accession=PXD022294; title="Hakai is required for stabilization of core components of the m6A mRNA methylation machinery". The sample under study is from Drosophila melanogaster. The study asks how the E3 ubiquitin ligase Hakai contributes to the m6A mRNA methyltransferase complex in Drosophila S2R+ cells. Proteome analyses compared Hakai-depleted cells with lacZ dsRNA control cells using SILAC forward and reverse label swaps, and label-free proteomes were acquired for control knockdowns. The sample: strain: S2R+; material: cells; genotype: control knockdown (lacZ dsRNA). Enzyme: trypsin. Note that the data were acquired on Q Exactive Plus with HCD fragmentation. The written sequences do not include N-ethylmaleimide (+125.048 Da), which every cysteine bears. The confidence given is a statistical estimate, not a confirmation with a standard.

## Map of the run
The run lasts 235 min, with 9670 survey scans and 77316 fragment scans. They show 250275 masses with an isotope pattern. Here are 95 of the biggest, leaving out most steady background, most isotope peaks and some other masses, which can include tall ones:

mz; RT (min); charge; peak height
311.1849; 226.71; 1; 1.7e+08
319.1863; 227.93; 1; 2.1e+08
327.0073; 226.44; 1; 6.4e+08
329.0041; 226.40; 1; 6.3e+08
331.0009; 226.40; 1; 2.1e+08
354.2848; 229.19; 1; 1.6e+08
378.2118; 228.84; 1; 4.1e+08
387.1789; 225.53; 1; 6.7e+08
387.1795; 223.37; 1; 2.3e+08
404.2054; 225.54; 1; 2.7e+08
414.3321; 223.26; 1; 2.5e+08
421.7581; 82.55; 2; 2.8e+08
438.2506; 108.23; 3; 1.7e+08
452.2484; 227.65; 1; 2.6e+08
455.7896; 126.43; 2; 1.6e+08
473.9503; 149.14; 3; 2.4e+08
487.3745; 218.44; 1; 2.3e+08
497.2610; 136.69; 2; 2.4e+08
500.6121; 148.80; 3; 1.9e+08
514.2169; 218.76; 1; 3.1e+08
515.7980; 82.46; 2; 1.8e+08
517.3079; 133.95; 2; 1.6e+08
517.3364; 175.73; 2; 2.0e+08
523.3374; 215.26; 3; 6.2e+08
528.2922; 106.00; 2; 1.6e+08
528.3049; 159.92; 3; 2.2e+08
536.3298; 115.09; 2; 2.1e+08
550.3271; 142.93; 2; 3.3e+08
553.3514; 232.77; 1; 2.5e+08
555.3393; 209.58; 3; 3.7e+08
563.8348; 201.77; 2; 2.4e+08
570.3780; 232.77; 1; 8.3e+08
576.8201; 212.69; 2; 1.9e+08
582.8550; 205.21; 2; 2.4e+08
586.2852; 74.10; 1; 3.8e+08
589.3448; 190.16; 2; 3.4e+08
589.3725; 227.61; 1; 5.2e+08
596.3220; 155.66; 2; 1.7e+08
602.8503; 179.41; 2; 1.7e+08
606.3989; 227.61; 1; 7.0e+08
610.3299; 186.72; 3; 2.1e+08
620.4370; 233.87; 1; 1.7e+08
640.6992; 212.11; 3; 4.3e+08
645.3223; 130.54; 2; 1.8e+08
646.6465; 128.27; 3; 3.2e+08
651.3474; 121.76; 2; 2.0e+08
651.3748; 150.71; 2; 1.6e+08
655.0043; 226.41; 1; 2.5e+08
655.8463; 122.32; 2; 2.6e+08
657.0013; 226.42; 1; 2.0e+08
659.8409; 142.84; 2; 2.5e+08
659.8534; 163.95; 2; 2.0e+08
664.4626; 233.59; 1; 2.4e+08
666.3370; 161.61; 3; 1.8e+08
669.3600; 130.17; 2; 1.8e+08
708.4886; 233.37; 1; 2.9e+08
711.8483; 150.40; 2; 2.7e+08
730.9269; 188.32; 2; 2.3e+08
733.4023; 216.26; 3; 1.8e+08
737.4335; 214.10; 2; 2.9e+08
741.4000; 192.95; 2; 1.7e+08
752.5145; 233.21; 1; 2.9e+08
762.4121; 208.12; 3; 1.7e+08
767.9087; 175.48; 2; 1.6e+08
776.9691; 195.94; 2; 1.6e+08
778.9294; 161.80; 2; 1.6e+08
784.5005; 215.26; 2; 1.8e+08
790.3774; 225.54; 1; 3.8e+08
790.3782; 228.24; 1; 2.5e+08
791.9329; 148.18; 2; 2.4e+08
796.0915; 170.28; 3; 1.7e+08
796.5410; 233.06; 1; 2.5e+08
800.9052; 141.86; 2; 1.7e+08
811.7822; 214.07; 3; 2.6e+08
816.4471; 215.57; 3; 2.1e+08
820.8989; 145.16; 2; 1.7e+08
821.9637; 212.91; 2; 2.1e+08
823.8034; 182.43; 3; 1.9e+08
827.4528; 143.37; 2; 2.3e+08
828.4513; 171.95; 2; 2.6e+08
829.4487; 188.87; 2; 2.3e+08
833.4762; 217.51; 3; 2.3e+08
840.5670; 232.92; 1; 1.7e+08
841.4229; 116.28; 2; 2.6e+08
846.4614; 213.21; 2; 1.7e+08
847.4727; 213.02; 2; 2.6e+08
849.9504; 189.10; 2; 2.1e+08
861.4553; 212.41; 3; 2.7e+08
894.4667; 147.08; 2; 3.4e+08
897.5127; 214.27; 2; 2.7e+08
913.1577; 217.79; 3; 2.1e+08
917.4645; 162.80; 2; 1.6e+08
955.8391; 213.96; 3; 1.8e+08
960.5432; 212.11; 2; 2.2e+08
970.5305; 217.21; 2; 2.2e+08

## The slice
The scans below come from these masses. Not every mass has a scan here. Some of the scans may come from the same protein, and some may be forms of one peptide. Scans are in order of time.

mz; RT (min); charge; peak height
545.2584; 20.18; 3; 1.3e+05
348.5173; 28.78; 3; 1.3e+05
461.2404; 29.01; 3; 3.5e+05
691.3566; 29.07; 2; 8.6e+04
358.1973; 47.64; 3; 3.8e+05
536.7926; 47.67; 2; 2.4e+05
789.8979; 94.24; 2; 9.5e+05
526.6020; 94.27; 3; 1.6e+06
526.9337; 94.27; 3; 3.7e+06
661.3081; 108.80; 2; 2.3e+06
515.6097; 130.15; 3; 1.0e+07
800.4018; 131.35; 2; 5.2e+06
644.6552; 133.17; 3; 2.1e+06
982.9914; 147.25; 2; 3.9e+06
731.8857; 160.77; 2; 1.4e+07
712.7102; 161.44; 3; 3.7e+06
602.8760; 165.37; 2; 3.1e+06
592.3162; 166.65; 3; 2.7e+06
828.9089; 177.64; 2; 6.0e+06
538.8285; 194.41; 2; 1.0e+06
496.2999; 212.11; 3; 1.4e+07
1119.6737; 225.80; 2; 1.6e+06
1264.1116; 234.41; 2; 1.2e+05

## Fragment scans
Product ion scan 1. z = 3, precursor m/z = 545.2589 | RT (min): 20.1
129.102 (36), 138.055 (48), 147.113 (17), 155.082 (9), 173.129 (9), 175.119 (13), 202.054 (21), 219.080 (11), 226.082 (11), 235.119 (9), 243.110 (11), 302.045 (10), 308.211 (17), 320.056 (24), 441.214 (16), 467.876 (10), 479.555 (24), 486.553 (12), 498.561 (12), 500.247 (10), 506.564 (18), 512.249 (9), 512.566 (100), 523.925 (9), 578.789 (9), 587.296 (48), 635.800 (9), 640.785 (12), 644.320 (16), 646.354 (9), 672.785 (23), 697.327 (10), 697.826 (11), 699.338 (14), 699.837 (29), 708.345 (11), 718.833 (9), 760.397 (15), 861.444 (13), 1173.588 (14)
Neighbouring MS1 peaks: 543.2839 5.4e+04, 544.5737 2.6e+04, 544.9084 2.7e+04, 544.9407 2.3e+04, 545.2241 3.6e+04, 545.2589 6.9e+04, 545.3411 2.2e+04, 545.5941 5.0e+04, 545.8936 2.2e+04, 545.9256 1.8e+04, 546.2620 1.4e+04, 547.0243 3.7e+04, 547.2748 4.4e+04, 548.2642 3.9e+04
Fragment matches: {"y1": 147.113, "y5": 646.354, "y6": 760.397, "y7": 861.444, "y10": 1173.588, "y10++": 587.296, "y11++": 644.320, "y12++": 708.345, "b2": 219.080, "y1-H2O": 129.102, "y10-NH3++": 578.789, "y11-NH3++": 635.800, "y12-H2O++": 699.338, "y12-NH3++": 699.837, "b2-CH4SO": 155.082, "precursor-CH4SO+++": 523.925, "internal DERV": 500.247}
Likeliest peptide: AM(ox)QNPNTTNDERVK
Confidence: 99%

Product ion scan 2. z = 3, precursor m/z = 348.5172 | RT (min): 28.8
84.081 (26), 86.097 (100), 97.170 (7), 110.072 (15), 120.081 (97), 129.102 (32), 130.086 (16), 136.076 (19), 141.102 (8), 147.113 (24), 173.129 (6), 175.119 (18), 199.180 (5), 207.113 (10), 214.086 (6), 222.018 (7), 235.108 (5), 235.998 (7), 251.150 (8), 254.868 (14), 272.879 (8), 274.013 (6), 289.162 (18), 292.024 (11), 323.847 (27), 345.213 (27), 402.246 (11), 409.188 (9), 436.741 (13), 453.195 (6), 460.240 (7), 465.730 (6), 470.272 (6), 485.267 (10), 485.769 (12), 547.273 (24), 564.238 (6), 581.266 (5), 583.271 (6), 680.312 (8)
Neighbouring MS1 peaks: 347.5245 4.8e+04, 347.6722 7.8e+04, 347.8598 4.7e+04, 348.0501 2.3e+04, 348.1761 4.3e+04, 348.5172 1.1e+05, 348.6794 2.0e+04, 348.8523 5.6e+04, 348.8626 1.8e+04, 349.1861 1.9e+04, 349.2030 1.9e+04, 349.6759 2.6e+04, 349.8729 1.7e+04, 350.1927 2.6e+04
Fragment matches: {"y1": 175.119, "y2": 289.162, "y6": 680.312, "y7++": 409.188, "y8++": 465.730, "a2": 199.180, "imm(L/I)": 86.097, "imm(H)": 110.072, "imm(Y)": 136.076}
Likeliest peptide: LLHGNGYNR
Confidence: 99%

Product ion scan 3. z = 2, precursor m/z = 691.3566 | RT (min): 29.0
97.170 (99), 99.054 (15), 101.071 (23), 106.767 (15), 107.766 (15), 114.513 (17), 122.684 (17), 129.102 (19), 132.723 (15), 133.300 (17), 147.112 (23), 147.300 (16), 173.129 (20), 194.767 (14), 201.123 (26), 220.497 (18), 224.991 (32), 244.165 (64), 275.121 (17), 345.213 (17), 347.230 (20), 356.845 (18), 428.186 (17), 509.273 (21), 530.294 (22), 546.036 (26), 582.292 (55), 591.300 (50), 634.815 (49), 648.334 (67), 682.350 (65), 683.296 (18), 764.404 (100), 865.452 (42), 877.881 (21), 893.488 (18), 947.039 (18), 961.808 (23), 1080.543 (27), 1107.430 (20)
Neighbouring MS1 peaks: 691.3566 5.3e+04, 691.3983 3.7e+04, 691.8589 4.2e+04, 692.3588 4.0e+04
Fragment matches: {"y1": 147.112, "y2": 244.165, "y3": 345.213, "y5": 530.294, "y7": 764.404, "y8": 865.452, "y10": 1080.543, "y11++": 591.300, "y12++": 634.815, "b2": 201.123, "y1-H2O": 129.102, "y11-H2O++": 582.292, "a2": 173.129, "precursor-H2O++": 682.350, "imm(Q)": 101.071}
Likeliest peptide: LSTSQTPHGQTPK
Confidence: 99%

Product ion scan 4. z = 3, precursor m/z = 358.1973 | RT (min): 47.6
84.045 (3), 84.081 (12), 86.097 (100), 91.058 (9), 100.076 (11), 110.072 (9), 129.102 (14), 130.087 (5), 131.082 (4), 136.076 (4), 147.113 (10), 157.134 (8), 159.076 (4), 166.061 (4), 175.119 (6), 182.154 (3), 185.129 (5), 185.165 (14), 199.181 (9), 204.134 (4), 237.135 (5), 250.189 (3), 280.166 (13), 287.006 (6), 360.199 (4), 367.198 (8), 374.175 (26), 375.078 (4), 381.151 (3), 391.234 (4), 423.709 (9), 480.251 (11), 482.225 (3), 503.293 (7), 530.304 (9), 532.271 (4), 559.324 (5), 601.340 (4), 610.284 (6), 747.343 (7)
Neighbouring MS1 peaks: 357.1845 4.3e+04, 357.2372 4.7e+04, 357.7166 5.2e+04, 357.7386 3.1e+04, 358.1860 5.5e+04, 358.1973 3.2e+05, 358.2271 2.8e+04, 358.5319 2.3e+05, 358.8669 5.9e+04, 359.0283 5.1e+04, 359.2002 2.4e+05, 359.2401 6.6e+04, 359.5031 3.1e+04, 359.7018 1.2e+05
Fragment matches: {"y1": 147.113, "y2": 204.134, "y3": 367.198, "y4": 482.225, "y5": 610.284, "y6": 747.343, "y6++": 374.175, "y7++": 423.709, "y8++": 480.251, "y1-H2O": 129.102, "y1-NH3": 130.087, "a2": 199.181, "internal VH": 237.135, "internal HQD": 381.151, "imm(Q-NH3)": 84.045, "imm(K-NH3)": 84.081, "imm(L/I)": 86.097, "imm(H)": 110.072, "imm(Y)": 136.076}
Likeliest peptide: ILVHQDYGK
Confidence: 99%

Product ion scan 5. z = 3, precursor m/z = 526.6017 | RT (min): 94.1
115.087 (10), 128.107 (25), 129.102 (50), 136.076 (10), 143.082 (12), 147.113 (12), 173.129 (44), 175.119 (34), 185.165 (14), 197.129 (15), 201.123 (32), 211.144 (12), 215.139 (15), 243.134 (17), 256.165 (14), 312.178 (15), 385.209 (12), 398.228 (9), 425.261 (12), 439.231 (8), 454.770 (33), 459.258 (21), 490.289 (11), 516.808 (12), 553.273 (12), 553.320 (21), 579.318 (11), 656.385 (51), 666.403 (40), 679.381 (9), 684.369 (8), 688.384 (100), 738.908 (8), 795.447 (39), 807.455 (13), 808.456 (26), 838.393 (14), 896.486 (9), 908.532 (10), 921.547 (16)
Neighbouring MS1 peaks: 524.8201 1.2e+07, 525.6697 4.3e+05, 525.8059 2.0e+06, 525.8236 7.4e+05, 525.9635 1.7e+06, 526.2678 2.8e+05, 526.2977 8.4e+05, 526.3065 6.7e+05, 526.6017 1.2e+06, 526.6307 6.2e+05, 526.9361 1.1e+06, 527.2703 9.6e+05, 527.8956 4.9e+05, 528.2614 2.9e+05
Fragment matches: {"y1": 175.119, "y3": 439.231, "y4": 553.273, "b8": 896.486, "imm(Y)": 136.076}
Likeliest peptide: SVRPLLDDENYTR
Confidence: 90%

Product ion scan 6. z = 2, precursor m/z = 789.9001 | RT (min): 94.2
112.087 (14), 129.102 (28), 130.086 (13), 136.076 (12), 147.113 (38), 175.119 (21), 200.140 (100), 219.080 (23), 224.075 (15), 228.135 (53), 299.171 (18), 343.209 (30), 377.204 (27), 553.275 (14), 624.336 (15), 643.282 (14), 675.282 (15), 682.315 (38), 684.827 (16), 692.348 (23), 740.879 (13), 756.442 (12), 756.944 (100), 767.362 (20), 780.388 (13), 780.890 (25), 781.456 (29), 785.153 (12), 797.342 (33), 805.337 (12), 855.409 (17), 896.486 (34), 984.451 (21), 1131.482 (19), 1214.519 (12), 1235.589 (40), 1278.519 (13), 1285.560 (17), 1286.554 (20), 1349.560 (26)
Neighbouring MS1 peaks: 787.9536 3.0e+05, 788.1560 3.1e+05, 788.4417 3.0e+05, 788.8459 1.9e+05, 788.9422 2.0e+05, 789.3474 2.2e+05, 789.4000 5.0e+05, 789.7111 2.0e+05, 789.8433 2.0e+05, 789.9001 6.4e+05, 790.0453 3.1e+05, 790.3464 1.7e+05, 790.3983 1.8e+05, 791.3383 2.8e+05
Fragment matches: {"y1": 175.119, "y4": 553.275, "y5": 682.315, "y6": 797.342, "y10": 1235.589, "b3": 343.209, "b7": 781.456, "b8": 896.486, "precursor-H2O++": 780.388, "precursor-NH3++": 780.890, "imm(R-NH3)": 112.087, "imm(Y)": 136.076}
Likeliest peptide: SVRPLLDDENYTR picked at isotope +1
Confidence: 90%

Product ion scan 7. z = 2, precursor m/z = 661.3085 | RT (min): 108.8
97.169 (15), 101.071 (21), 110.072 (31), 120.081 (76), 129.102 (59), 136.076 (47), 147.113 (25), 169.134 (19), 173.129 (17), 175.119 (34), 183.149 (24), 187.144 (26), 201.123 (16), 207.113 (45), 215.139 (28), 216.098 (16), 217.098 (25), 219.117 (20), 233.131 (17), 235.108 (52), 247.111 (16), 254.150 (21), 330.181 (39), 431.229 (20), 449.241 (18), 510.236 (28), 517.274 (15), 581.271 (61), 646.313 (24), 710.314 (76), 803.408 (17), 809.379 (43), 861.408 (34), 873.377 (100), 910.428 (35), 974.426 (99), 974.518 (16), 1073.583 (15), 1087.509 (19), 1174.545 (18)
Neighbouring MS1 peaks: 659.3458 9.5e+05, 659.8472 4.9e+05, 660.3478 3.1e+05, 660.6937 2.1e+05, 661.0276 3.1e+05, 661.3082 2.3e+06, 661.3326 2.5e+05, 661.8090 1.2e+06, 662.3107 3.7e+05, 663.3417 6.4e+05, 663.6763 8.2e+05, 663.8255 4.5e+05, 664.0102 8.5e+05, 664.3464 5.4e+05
Fragment matches: {"y1": 175.119, "y4": 510.236, "y5": 581.271, "y6": 710.314, "y7": 873.377, "y8": 974.426, "y9": 1087.509, "y10": 1174.545, "b2": 235.108, "b4": 449.241, "y5-CH4SO": 517.274, "y6-CH4SO": 646.313, "y7-CH4SO": 809.379, "y8-CH4SO": 910.428, "b2-H2O": 217.098, "b3-H2O": 330.181, "b4-H2O": 431.229, "a2": 207.113, "internal SL-CO": 173.129, "internal LT-CO": 187.144, "internal SL": 201.123, "internal LT": 215.139, "imm(F)": 120.081, "imm(Y)": 136.076}
Likeliest peptide: FSLTYEASM(ox)TR
Confidence: 99%

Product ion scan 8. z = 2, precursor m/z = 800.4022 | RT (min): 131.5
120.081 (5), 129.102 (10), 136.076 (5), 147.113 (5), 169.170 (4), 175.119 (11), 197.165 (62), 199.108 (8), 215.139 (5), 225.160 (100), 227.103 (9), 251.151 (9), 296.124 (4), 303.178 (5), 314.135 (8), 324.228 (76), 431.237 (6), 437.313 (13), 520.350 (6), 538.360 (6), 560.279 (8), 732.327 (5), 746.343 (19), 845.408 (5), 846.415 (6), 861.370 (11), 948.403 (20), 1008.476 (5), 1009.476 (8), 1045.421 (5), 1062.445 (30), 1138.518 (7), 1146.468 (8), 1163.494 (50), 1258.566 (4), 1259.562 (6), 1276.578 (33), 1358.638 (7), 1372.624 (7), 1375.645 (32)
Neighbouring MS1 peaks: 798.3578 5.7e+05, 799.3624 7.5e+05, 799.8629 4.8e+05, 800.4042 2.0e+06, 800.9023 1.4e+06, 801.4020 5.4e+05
Fragment matches: no assignments
Likeliest peptide: unassigned

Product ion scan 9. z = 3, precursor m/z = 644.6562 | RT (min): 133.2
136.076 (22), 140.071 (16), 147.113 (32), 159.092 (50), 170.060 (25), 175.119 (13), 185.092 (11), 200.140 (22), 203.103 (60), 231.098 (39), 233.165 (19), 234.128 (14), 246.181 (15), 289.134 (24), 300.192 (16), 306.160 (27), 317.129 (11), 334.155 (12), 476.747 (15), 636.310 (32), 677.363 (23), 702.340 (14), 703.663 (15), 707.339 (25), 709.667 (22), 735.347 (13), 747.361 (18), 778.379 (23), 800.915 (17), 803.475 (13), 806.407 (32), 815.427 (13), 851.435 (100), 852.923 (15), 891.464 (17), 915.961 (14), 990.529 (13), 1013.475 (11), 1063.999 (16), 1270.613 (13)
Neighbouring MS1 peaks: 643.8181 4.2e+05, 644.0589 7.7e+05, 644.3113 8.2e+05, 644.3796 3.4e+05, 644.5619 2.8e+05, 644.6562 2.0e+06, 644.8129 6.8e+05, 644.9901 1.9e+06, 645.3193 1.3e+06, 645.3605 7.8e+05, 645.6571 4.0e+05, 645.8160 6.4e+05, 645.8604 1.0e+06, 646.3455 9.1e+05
Fragment matches: {"y1": 147.113, "y2": 246.181, "y6": 677.363, "y7": 806.407, "y13++": 800.915, "y14++": 851.435, "y15++": 915.961, "b2": 231.098, "b8": 1013.475, "a2": 203.103, "imm(W)": 159.092}
Likeliest peptide: TETVRPCTIESSAWVK
Confidence: 99%

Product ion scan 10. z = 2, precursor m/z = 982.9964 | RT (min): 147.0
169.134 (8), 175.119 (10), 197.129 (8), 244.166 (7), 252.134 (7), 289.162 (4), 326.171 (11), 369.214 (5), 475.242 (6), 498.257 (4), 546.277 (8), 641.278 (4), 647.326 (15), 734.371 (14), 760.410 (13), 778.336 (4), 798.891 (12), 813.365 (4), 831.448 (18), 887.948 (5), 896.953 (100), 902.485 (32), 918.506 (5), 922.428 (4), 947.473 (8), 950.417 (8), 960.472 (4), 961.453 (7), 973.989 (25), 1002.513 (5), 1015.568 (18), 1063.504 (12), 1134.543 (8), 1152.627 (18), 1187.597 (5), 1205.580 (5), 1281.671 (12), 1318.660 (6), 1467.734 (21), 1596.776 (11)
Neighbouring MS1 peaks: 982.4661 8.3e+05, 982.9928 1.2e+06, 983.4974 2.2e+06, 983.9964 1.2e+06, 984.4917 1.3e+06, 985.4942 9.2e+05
Fragment matches: {"y1": 175.119, "y2": 289.162, "y3": 475.242, "y4": 546.277, "y5": 647.326, "y6": 760.410, "y7": 831.448, "y8": 902.485, "y9": 1015.568, "y10": 1152.627, "y11": 1281.671, "y13": 1467.734, "y13++": 734.371, "y14": 1596.776, "y14++": 798.891, "y16++": 896.953, "y17++": 947.473, "b4": 369.214, "b5": 498.257, "b8": 813.365, "b9": 950.417, "b10": 1063.504, "b11": 1134.543, "b12": 1205.580, "b13": 1318.660, "y16-H2O++": 887.948, "b3-H2O": 252.134, "a9": 922.428, "precursor-H2O++": 973.989, "internal PV-CO": 169.134, "internal PV": 197.129, "internal PVE": 326.171, "internal PVEGEE": 641.278}
Likeliest peptide: ATPVEGEEHLAALTAWNR
Confidence: 99%

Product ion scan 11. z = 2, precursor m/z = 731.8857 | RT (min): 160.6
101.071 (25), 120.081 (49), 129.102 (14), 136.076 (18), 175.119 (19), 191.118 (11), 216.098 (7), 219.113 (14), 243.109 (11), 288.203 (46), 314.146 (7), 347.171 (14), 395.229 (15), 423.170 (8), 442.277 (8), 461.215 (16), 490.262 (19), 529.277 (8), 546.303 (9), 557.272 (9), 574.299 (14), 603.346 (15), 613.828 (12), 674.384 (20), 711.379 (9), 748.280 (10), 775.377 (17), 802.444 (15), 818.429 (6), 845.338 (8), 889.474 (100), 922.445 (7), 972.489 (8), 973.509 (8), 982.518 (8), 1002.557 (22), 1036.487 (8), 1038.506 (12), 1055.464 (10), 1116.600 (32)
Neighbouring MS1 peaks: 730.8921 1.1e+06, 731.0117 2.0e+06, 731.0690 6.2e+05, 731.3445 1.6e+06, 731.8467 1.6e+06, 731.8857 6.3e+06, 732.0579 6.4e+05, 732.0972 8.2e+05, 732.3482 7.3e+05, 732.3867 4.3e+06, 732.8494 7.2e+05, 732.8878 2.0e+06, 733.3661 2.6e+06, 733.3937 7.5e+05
Fragment matches: {"y1": 175.119, "y2": 288.203, "y4": 490.262, "y5": 603.346, "y6": 674.384, "y7": 802.444, "y8": 889.474, "y9": 1002.557, "y10": 1116.600, "b2": 219.113, "b3": 347.171, "b4": 461.215, "b5": 574.299, "b9": 973.509, "y11-H2O++": 613.828, "b5-NH3": 557.272, "a2": 191.118, "a5": 546.303, "internal SQ": 216.098, "internal QN": 243.109, "internal AQN": 314.146, "imm(Q)": 101.071, "imm(F)": 120.081}
Likeliest peptide: FAQNISQALSDIR
Confidence: 99%
Likely co-fragmented peptide: VGEGEM(ox)EPPIVNFGEM(ox)GPIR, charge 3, m/z 730.68; its peaks: y4 442.277, b7 748.280, y7 775.377, b8 845.338, y8 922.445, y9 1036.487, b10 1055.464

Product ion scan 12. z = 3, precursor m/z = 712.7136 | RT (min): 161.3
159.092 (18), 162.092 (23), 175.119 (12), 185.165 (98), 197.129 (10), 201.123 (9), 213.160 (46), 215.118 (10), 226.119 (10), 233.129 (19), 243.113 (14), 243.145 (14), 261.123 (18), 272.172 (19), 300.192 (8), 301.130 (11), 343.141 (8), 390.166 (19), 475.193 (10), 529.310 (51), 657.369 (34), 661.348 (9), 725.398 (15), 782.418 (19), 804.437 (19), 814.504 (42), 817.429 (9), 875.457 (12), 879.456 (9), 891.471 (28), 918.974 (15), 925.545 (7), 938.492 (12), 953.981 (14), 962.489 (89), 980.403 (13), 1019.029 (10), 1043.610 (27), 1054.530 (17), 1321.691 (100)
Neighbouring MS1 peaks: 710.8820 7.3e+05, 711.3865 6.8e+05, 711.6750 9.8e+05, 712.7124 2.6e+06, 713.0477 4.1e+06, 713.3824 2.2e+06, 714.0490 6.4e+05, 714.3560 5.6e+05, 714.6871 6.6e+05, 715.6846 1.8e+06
Fragment matches: {"y1": 175.119, "y2": 272.172, "y5": 529.310, "y6": 657.369, "y7": 804.437, "y8": 891.471, "y9": 1054.530, "y12": 1321.691, "y12++": 661.348, "y13++": 725.398, "y14++": 782.418, "y15++": 875.457, "y16++": 918.974, "y17++": 962.489, "y18++": 1019.029, "b2": 213.160, "b3": 300.192, "y17-NH3++": 953.981, "a2": 185.165, "internal LS": 201.123, "internal NK": 243.145, "internal WN": 301.130, "internal SSWN": 475.193, "imm(W)": 159.092}
Likeliest peptide: VLSSWNKPGLYSFQGSLPR
Confidence: 99%

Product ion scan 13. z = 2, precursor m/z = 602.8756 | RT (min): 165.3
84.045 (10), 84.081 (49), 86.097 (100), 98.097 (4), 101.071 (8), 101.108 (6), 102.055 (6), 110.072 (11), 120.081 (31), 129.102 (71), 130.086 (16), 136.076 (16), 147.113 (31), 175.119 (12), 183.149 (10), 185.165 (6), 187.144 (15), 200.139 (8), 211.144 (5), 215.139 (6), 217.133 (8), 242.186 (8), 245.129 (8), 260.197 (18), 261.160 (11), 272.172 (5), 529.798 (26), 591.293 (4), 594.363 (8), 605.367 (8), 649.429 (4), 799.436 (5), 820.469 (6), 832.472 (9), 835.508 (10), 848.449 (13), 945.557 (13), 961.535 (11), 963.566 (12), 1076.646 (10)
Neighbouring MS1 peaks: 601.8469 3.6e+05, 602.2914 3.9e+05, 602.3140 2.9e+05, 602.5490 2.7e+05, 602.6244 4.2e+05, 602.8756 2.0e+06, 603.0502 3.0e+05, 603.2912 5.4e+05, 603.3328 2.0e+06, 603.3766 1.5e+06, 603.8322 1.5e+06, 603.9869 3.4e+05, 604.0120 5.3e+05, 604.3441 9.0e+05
Fragment matches: {"y1": 147.113, "y2": 260.197, "y5": 649.429, "y6": 835.508, "y7": 963.566, "y8": 1076.646, "b2": 242.186, "b6": 832.472, "b7": 945.557, "y1-H2O": 129.102, "y1-NH3": 130.086, "a1": 101.108, "precursor-NH3++": 594.363, "internal LQWY": 591.293, "imm(Q-NH3)": 84.045, "imm(K-NH3)": 84.081, "imm(L/I)": 86.097, "imm(Q)": 101.071, "imm(Y)": 136.076}
Likeliest peptide: KLQWYLILK
Confidence: 99%

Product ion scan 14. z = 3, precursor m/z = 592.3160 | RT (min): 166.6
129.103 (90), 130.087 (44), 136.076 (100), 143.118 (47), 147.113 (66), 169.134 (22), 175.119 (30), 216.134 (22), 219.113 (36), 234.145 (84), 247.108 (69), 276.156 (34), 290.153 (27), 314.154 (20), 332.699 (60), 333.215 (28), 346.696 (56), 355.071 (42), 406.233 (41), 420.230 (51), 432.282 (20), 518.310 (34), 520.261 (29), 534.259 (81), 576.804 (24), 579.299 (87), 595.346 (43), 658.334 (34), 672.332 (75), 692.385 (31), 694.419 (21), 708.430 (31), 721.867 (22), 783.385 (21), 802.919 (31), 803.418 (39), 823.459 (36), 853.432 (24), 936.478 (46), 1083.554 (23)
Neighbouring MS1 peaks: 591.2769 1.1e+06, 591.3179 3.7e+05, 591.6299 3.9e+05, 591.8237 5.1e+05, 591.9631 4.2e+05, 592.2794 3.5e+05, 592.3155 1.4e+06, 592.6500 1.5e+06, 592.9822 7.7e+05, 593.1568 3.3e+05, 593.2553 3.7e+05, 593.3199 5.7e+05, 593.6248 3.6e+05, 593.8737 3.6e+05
Fragment matches: {"y1": 147.113, "y2": 234.145, "y3": 333.215, "y4": 432.282, "y5": 595.346, "y6": 708.430, "y7": 936.478, "y8": 1083.554, "y12++": 802.919, "b5": 579.299, "b5++": 290.153, "b6": 692.385, "b6++": 346.696, "b7++": 420.230, "b8++": 534.259, "b10++": 672.332, "b11++": 721.867, "y1-H2O": 129.103, "y1-NH3": 130.087, "y2-H2O": 216.134, "a2": 143.118, "imm(Y)": 136.076, "y12++ iso1": 803.418}
Likeliest peptide: GIDRHLFCLYVVSK
Confidence: 99%

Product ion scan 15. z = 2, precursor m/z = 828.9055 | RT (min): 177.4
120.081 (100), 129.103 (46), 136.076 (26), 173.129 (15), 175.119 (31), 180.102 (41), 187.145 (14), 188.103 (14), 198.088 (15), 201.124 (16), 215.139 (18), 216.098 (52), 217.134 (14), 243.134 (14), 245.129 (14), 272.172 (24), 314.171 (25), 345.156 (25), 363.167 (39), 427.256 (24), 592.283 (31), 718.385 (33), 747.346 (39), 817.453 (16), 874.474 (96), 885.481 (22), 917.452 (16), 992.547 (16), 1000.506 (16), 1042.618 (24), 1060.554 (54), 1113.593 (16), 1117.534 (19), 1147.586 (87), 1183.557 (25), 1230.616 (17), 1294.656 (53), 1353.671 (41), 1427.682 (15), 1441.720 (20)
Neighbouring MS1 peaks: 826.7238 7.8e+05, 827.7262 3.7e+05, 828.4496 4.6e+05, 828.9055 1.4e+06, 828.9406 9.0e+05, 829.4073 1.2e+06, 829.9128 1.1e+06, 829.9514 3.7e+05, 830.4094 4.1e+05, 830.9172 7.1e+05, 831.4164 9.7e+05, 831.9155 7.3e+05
Fragment matches: {"y1": 175.119, "y6": 718.385, "y7": 817.453, "y8": 874.474, "y9": 1060.554, "y10": 1147.586, "y11": 1294.656, "y12": 1441.720, "b2": 216.098, "b3": 363.167, "b2-H2O": 198.088, "b3-H2O": 345.156, "a2": 188.103, "internal SL-CO": 173.129, "internal SL": 201.124, "imm(F)": 120.081}
Likeliest peptide: NTFFSWGVNQTSLR
Confidence: 90%

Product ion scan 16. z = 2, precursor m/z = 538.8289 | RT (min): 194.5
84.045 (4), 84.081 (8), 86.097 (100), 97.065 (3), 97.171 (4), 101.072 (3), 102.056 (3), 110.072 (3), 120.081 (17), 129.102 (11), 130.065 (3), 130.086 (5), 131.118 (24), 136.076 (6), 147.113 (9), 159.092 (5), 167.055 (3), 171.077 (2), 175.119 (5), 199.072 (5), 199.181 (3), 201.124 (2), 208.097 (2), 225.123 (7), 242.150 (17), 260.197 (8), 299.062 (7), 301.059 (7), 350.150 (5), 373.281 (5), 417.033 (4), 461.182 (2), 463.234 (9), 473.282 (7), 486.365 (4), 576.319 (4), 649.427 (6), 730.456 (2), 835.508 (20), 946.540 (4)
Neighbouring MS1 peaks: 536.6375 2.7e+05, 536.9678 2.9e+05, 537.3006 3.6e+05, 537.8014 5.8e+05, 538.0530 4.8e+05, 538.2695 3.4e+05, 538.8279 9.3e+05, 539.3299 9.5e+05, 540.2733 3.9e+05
Relative to scan 13, the neutral mass is about 128.09 Da lighter. Recurring here: scan 13's y1, y2, y5 and y6.
Fragment matches: {"y1": 147.113, "y2": 260.197, "y3": 373.281, "y4": 486.365, "y5": 649.427, "y6": 835.508, "b2": 242.150, "y1-H2O": 129.102, "y1-NH3": 130.086, "y7-NH3": 946.540, "b2-NH3": 225.123, "internal WY": 350.150, "internal WYL": 463.234, "internal WYLI": 576.319, "imm(Q-NH3)": 84.045, "imm(K-NH3)": 84.081, "imm(L/I)": 86.097, "imm(Q)": 101.072, "imm(Y)": 136.076, "imm(W)": 159.092}
Likeliest peptide: LQWYLILK
Confidence: 99%

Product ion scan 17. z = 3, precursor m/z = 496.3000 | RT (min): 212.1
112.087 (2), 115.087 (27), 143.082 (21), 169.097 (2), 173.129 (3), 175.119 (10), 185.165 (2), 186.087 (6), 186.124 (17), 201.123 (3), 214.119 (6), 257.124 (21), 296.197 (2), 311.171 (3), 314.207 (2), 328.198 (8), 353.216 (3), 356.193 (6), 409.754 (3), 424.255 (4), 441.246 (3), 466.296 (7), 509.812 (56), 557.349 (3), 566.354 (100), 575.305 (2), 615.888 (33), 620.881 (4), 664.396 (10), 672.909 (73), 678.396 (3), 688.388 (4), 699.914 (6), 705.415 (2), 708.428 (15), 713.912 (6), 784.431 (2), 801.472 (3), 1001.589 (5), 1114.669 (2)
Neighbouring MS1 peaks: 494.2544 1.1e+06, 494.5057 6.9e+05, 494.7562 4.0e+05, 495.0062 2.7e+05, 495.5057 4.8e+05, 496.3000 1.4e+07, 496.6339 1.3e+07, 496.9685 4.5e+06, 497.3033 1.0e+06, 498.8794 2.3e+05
Fragment matches: {"y1": 175.119, "y5": 705.415, "y6++": 409.754, "y7++": 466.296, "y8++": 509.812, "y9++": 566.354, "y10++": 615.888, "y11++": 672.909, "y12++": 708.428, "b2": 143.082, "b3": 257.124, "b4": 356.193, "y4-NH3": 575.305, "y5-NH3": 688.388, "y6-NH3": 801.472, "y8-NH3": 1001.589, "y9-NH3": 1114.669, "y9-H2O++": 557.349, "y11-NH3++": 664.396, "y12-NH3++": 699.914, "a2": 115.087, "a4": 328.198, "internal IS-CO": 173.129, "internal AN": 186.087, "internal NV-CO": 186.124, "internal IS": 201.123, "internal NV": 214.119, "internal ISL-H2O": 296.197, "internal ISL": 314.207, "imm(R-NH3)": 112.087}
Likeliest peptide: AANVISLLLNFRR
Confidence: 99%

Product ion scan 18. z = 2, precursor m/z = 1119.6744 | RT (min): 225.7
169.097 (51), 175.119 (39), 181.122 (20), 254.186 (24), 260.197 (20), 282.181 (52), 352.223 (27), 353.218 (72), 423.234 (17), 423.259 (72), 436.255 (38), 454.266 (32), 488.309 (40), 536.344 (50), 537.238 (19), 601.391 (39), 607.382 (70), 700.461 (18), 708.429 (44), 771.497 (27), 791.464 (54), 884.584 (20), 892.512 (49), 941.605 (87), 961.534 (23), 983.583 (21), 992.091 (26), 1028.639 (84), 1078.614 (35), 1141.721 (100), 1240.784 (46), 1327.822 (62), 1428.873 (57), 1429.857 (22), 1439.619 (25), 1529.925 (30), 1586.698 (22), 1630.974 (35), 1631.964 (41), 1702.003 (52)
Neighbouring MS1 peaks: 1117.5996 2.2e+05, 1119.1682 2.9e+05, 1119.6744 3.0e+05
Fragment matches: no assignments
Likeliest peptide: not identified

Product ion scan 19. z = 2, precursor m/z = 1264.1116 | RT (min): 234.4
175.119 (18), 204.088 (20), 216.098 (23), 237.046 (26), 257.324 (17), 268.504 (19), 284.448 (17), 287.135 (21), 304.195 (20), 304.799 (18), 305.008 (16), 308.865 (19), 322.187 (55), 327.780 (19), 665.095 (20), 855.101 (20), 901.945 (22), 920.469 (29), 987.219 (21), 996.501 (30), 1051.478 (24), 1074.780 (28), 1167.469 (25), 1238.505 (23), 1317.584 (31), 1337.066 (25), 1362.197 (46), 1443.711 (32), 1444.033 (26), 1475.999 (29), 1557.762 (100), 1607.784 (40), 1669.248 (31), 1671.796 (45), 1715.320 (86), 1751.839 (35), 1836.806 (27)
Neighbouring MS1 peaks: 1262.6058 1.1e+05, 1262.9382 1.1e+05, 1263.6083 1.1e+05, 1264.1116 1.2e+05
Fragment matches: no assignments
Likeliest peptide: no reliable match

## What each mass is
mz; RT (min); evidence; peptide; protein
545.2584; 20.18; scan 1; AM(ox)QNPNTTNDERVK; whd
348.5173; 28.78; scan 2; LLHGNGYNR; whd
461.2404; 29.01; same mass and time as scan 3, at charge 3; LSTSQTPHGQTPK; whd
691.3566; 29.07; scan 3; LSTSQTPHGQTPK; whd
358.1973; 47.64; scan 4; ILVHQDYGK; whd
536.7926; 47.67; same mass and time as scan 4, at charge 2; ILVHQDYGK; whd
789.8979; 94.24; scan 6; SVRPLLDDENYTR picked at isotope +1; whd
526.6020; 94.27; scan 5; SVRPLLDDENYTR; whd
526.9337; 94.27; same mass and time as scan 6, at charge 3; SVRPLLDDENYTR picked at isotope +1; whd
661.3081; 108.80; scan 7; FSLTYEASM(ox)TR; whd
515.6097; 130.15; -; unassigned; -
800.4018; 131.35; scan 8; unassigned; -
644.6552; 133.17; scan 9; TETVRPCTIESSAWVK; whd
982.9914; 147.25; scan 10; ATPVEGEEHLAALTAWNR; whd
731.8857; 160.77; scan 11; FAQNISQALSDIR; whd
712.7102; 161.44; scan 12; VLSSWNKPGLYSFQGSLPR; whd
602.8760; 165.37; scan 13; KLQWYLILK; whd
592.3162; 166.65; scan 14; GIDRHLFCLYVVSK; whd
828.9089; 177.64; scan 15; NTFFSWGVNQTSLR; whd
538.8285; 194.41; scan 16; LQWYLILK; whd
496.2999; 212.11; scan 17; AANVISLLLNFRR; whd
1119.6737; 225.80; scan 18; unassigned; -
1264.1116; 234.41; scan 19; unassigned; -

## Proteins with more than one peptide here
- Scans 1, 2, 3, 4, 5, 6, 7, 9, 10, 11, 12, 13, 14, 15, 16 and 17: 15 peptides of carnitine O-palmitoyltransferase (whd, Q9V3K9). These scans cover residues 155-173, 189-201, 216-224, 272-284, 370-387, 395-408, 441-449, 545-553, 582-592, 599-628, 649-662, 681-693 and 747-759 of its 782 residues.